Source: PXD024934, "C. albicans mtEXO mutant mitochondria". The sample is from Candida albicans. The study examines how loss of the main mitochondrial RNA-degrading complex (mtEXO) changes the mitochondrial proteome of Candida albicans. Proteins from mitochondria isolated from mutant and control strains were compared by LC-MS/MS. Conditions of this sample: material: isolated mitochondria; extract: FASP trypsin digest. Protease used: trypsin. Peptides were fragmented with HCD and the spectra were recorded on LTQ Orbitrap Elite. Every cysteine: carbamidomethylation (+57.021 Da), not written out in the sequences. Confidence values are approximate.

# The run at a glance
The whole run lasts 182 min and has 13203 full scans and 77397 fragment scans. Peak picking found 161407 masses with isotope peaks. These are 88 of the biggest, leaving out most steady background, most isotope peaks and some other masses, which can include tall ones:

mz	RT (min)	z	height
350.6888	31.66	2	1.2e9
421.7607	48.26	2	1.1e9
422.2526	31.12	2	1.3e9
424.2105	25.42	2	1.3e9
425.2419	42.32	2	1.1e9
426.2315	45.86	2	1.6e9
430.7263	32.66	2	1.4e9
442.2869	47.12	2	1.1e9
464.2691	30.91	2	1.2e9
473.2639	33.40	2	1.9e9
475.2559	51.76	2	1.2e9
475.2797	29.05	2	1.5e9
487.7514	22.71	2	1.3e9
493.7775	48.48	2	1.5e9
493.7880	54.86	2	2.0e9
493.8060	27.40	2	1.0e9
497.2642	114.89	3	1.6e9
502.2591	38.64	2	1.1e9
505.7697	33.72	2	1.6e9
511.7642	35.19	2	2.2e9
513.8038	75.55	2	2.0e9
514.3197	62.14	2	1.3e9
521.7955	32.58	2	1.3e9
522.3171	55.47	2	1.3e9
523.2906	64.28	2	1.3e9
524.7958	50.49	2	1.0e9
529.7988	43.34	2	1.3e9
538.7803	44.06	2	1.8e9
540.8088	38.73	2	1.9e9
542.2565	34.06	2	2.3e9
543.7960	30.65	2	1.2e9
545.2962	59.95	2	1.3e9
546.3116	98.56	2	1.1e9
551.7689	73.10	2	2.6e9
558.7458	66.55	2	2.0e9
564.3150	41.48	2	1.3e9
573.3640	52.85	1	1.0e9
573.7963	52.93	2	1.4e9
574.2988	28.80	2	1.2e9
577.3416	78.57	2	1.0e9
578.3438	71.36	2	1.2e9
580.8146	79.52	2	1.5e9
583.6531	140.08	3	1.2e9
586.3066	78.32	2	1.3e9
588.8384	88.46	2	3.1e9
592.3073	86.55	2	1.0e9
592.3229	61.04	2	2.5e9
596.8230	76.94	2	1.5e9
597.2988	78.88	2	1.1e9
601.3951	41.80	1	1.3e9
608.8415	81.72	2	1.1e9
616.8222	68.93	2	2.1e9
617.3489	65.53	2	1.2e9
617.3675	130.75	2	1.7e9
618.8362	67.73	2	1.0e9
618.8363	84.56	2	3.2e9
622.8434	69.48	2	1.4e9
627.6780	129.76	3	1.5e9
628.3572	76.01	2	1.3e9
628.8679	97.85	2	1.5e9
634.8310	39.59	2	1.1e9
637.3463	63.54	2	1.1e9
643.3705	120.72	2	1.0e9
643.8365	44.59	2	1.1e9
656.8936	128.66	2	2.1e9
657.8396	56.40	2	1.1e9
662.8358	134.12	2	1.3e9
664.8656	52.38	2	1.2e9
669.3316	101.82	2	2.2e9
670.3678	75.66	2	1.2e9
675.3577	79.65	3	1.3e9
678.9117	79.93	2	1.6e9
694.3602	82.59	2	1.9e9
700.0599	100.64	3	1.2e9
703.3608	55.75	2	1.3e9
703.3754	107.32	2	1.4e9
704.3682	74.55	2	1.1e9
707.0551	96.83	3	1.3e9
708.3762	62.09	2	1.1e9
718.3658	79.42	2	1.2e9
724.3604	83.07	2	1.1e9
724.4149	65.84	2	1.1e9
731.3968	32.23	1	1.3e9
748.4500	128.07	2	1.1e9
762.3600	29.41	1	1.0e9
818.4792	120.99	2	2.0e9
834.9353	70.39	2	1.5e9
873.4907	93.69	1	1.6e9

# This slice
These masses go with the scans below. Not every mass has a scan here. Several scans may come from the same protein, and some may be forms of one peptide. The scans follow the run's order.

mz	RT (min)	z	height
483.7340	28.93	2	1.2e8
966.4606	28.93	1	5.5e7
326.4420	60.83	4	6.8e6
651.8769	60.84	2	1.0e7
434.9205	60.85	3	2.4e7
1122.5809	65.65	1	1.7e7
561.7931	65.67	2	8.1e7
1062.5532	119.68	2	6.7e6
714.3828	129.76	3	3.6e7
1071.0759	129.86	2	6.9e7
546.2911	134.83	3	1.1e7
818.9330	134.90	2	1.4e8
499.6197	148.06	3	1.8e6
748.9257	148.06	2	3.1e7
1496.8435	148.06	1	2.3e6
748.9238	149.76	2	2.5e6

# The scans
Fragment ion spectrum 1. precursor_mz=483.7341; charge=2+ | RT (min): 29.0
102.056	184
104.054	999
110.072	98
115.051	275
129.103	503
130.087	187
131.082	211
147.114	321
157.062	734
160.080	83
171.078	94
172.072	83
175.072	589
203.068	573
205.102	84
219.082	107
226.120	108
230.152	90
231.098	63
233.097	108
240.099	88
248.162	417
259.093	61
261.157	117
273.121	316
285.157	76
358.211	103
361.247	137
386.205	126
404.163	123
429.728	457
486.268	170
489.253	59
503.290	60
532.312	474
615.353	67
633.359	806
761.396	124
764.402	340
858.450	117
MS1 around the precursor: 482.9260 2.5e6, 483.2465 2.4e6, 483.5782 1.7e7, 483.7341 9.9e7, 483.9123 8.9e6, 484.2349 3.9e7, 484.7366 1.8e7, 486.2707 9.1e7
Ranking:
1) SDMTGNITK - very strong
Source protein: Het1p (HET1, A0A1D8PPA5)
Fragment annotation: {"y1": 147.114, "y2": 248.162, "y3": 361.247, "y5": 532.312, "y6": 633.359, "y7": 764.402, "b2": 203.068, "y1-H2O": 129.103, "y1-NH3": 130.087, "y2-H2O": 230.152, "y6-H2O": 615.353, "a2": 175.072, "internal GN": 172.072, "internal MT-CO": 205.102, "internal MT": 233.097, "internal TGN": 273.121, "internal GNI": 285.157, "internal TGNI": 386.205, "internal MTGN": 404.163, "Imm-M": 104.054}

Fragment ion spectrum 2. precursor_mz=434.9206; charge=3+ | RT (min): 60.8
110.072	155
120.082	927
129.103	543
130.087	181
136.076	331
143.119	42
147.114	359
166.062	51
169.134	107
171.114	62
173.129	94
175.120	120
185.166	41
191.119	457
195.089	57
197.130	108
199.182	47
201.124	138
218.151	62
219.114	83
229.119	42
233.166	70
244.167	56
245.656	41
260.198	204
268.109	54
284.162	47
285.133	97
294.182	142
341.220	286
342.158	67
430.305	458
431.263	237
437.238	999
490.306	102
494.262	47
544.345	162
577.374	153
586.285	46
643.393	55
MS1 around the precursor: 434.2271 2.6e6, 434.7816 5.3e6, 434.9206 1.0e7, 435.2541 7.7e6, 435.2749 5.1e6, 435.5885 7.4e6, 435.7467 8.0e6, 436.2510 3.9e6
Ranking:
1) FHGMLVKPVFK - very strong
Source protein: Het1p (HET1, A0A1D8PPA5)
Fragment annotation: {"y1": 147.114, "y2": 294.182, "y3++": 197.130, "y4": 490.306, "y4++": 245.656, "b2": 285.133, "b3": 342.158, "b5": 586.285, "y1-H2O": 129.103, "y1-NH3": 130.087, "Imm-H": 110.072, "Imm-F": 120.082}

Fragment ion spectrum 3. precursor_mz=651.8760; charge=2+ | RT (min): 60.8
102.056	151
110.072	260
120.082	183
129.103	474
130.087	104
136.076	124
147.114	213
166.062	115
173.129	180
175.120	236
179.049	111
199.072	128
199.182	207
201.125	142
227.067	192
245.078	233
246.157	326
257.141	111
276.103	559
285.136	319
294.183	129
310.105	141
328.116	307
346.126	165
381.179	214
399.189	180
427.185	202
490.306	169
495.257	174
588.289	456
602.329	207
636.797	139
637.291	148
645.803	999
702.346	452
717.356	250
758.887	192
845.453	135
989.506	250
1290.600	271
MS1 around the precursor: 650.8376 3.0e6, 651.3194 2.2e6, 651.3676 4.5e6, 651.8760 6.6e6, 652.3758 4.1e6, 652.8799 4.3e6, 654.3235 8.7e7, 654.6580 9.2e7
Same neutral mass as scan 2, in a different charge state and at about the same time. Recurring here: that scan's b2, y1, y2 and y4.
Ranking:
1) FHGMLVKPVFK - strong
Source protein: Het1p (HET1, A0A1D8PPA5)
Fragment annotation: {"y1": 147.114, "y2": 294.183, "y4": 490.306, "b2": 285.136, "y1-H2O": 129.103, "y1-NH3": 130.087, "a2": 257.141, "Imm-H": 110.072, "Imm-F": 120.082}

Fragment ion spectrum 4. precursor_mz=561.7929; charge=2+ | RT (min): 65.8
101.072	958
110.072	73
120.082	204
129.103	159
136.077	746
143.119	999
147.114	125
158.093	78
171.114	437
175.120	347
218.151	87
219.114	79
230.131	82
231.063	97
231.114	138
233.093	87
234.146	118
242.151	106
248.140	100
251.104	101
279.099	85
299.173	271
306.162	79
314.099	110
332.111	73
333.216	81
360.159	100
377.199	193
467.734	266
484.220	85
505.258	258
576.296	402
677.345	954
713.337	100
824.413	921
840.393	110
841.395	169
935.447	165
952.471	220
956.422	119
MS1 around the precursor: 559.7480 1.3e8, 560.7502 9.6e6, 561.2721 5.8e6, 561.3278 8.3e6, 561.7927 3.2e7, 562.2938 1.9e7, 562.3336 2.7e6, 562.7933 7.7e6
Ranking:
1) GLQFTAQAMR - very strong
Source protein: Het1p (HET1, A0A1D8PPA5)
Fragment annotation: {"y1": 175.120, "y2": 306.162, "y3": 377.199, "y4": 505.258, "y5": 576.296, "y6": 677.345, "y7": 824.413, "y8": 952.471, "b2": 171.114, "b3": 299.173, "y1-NH3": 158.093, "y8-NH3": 935.447, "y8-H2O++": 467.734, "a2": 143.119, "internal LQ": 242.151, "Imm-Q": 101.072, "Imm-F": 120.082}

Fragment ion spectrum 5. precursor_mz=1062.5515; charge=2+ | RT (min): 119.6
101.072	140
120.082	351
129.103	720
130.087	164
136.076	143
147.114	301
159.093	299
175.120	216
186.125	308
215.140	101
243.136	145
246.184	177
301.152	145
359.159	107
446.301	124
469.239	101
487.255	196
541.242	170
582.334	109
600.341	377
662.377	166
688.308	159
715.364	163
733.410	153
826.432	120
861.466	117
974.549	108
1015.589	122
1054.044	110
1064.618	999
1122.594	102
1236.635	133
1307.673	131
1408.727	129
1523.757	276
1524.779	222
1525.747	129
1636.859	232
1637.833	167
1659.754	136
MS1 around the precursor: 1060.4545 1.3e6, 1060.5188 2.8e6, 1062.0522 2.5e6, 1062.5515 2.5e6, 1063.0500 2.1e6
Ranking:
1) VSDGKIDTADFLQASESLVK isolated at M+1 - very strong
Source protein: Het1p (HET1, A0A1D8PPA5)
Fragment annotation: {"y1": 147.114, "y2": 246.184, "y4": 446.301, "y6": 662.377, "y7": 733.410, "y8": 861.466, "y9": 974.549, "y11": 1236.635, "y12": 1307.673, "y13": 1408.727, "y14": 1523.757, "y15": 1636.859, "b4": 359.159, "b5": 487.255, "b6": 600.341, "b7": 715.364, "y1-H2O": 129.103, "y1-NH3": 130.087, "b5-H2O": 469.239, "b6-H2O": 582.334, "b16-H2O": 1659.754, "internal GK": 186.125, "internal DGK": 301.152, "Imm-Q": 101.072, "Imm-F": 120.082}

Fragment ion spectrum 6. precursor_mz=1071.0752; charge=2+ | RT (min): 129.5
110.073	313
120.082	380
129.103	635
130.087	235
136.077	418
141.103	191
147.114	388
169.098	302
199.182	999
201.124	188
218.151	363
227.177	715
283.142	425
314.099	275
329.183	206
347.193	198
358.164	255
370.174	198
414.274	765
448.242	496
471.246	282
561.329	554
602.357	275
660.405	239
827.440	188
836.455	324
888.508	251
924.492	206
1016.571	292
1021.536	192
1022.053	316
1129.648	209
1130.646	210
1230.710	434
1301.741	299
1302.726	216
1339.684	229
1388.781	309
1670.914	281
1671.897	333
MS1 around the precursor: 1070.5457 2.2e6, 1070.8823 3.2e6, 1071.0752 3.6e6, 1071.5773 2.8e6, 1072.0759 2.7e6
Ranking:
1) LLEDPANSATLQDLVLTEAK - very strong
Source protein: Het1p (HET1, A0A1D8PPA5)
Fragment annotation: {"y1": 147.114, "y2": 218.151, "y3": 347.193, "y4": 448.242, "y5": 561.329, "y6": 660.405, "y8": 888.508, "y9": 1016.571, "y10": 1129.648, "y11": 1230.710, "y12": 1301.741, "y13": 1388.781, "y16": 1670.914, "b2": 227.177, "b4": 471.246, "y1-H2O": 129.103, "y1-NH3": 130.087, "y2-NH3": 201.124, "y3-H2O": 329.183, "y16-NH3++": 827.440, "a2": 199.182, "internal PA-CO": 141.103, "internal PA": 169.098, "internal PAN": 283.142, "internal LED": 358.164, "internal PANS": 370.174, "y10 isotope": 1130.646}

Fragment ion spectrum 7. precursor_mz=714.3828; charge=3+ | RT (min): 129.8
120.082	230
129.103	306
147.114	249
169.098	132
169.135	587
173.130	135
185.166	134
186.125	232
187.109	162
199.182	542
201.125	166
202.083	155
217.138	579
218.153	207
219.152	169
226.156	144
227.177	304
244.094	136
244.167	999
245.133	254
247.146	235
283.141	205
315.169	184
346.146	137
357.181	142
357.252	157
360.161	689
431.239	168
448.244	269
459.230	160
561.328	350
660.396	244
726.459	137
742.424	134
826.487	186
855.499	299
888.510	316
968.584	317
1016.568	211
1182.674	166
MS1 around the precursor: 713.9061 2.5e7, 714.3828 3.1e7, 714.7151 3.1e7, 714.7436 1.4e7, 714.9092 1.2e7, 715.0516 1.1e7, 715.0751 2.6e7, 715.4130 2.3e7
Same neutral mass as scan 6, in a different charge state and at about the same time. Recurring here: that scan's b2, y1, y2, y4, y5, y6, y8 and y9.
Ranking:
1) LLEDPANSATLQDLVLTEAK - strong
Source protein: Het1p (HET1, A0A1D8PPA5)
Fragment annotation: {"y1": 147.114, "y2": 218.153, "y4": 448.244, "y5": 561.328, "y6": 660.396, "y8": 888.510, "y9": 1016.568, "b2": 227.177, "y1-H2O": 129.103, "y2-NH3": 201.125, "a2": 199.182, "internal PAN": 283.141, "internal LQD": 357.181}
Further peaks fit a co-eluting peptide: LMDVIEAANILPK, charge 2, m/z 713.91; its peaks: y2 244.167, b2 245.133, y3 357.252, b3 360.161, b4 459.230, y7 726.459, y8 855.499, y9 968.584, y11 1182.674

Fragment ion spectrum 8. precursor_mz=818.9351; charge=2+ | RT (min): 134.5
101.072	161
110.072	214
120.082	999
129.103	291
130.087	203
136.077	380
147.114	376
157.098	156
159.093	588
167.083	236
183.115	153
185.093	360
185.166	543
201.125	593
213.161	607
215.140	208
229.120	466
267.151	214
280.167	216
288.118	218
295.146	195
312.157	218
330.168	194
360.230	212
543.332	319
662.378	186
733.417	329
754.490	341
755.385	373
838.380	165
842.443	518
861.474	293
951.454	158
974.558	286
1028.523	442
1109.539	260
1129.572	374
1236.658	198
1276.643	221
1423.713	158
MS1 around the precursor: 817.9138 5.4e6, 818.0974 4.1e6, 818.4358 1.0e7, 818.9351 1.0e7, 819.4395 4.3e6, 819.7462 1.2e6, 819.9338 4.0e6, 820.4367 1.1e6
Ranking:
1) IDTADFLQASESLVK - strong
Source protein: Het1p (HET1, A0A1D8PPA5)
Fragment annotation: {"y1": 147.114, "y6": 662.378, "y7": 733.417, "y8": 861.474, "y9": 974.558, "y11": 1236.658, "b2": 229.120, "b3": 330.168, "y1-H2O": 129.103, "y1-NH3": 130.087, "b3-H2O": 312.157, "a2": 201.125, "Imm-Q": 101.072, "Imm-F": 120.082}

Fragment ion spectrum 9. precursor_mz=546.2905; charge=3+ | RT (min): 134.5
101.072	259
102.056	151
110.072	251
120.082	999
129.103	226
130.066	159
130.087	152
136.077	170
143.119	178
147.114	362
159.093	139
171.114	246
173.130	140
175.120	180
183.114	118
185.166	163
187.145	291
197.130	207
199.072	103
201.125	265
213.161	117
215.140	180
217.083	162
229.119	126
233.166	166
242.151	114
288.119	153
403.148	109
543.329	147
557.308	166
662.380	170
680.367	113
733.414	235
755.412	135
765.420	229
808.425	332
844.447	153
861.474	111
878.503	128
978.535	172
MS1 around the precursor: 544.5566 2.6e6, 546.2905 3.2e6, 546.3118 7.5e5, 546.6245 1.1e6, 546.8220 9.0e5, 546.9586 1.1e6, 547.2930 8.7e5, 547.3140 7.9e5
The same neutral mass as scan 8, in a different charge state and at about the same time. Recurring here: that scan's b2, y1, y6, y7 and y8.
Ranking:
1) IDTADFLQASESLVK - strong
Source protein: Het1p (HET1, A0A1D8PPA5)
Fragment annotation: {"y1": 147.114, "y6": 662.380, "y7": 733.414, "y8": 861.474, "b2": 229.119, "y1-H2O": 129.103, "y1-NH3": 130.087, "y4-NH3++": 215.140, "y8-NH3": 844.447, "a2": 201.125, "internal DTA": 288.119, "internal DTAD": 403.148, "Imm-Q": 101.072, "Imm-E": 102.056, "Imm-F": 120.082}

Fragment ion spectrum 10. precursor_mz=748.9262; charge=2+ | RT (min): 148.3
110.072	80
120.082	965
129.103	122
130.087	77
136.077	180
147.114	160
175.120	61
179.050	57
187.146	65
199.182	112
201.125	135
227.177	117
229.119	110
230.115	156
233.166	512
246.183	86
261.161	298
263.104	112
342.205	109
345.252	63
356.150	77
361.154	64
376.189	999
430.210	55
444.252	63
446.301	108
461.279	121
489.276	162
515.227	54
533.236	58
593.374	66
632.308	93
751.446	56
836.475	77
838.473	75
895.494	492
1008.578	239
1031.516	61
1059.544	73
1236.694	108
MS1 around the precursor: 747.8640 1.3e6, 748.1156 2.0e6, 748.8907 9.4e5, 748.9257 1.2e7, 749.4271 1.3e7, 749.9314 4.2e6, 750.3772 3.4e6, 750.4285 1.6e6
Ranking:
1) LFDLLGSSAFTVVK - very strong
Source protein: Het1p (HET1, A0A1D8PPA5)
Fragment annotation: {"y1": 147.114, "y2": 246.183, "y3": 345.252, "y4": 446.301, "y5": 593.374, "y7": 751.446, "y8": 838.473, "y9": 895.494, "y10": 1008.578, "y12": 1236.694, "b2": 261.161, "b3": 376.189, "b4": 489.276, "y1-H2O": 129.103, "y1-NH3": 130.087, "a2": 233.166, "a4": 461.279, "internal LL-CO": 199.182, "internal TV": 201.125, "internal LL": 227.177, "internal DL": 229.119, "internal FD": 263.104, "internal DLL": 342.205, "Imm-F": 120.082}

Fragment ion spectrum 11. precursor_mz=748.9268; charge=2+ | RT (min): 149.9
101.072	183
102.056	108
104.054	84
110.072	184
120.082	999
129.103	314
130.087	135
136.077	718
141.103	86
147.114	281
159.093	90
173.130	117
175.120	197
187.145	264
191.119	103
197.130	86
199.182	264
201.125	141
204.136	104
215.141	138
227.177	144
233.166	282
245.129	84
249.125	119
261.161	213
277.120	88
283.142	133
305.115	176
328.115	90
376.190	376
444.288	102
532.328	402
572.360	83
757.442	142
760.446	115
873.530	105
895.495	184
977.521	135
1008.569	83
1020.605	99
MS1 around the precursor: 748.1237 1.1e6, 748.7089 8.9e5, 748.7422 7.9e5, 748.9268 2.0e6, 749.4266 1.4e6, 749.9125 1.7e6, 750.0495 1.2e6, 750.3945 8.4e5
Same precursor as scan 10, but 2 min later. Recurring here: scan 10's b2, b3, y1 and y9.
Ranking:
1) LFDLLGSSAFTVVK - strong
Source protein: Het1p (HET1, A0A1D8PPA5)
Fragment annotation: {"y1": 147.114, "y9": 895.495, "b2": 261.161, "b3": 376.190, "y1-H2O": 129.103, "y1-NH3": 130.087, "a2": 233.166, "Imm-F": 120.082}

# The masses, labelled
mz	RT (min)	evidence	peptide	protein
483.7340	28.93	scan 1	SDMTGNITK	HET1
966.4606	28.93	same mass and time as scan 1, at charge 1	SDMTGNITK	HET1
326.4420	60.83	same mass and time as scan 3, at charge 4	FHGMLVKPVFK	HET1
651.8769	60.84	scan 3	FHGMLVKPVFK	HET1
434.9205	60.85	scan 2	FHGMLVKPVFK	HET1
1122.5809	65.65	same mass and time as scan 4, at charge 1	GLQFTAQAMR	HET1
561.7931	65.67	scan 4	GLQFTAQAMR	HET1
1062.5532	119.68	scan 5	VSDGKIDTADFLQASESLVK isolated at M+1	HET1
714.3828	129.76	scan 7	LLEDPANSATLQDLVLTEAK	HET1
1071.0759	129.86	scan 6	LLEDPANSATLQDLVLTEAK	HET1
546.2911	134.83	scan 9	IDTADFLQASESLVK	HET1
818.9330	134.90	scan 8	IDTADFLQASESLVK	HET1
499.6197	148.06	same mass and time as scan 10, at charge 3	LFDLLGSSAFTVVK	HET1
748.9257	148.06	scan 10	LFDLLGSSAFTVVK	HET1
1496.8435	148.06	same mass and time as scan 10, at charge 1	LFDLLGSSAFTVVK	HET1
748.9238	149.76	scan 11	LFDLLGSSAFTVVK	HET1

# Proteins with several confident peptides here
- Scans 1, 2, 3, 4, 5, 6, 7, 8, 9, 10 and 11: 7 peptides of Het1p (HET1, A0A1D8PPA5). These scans cover residues 17-59, 64-83, 99-108 and 133-143 of its 197 residues.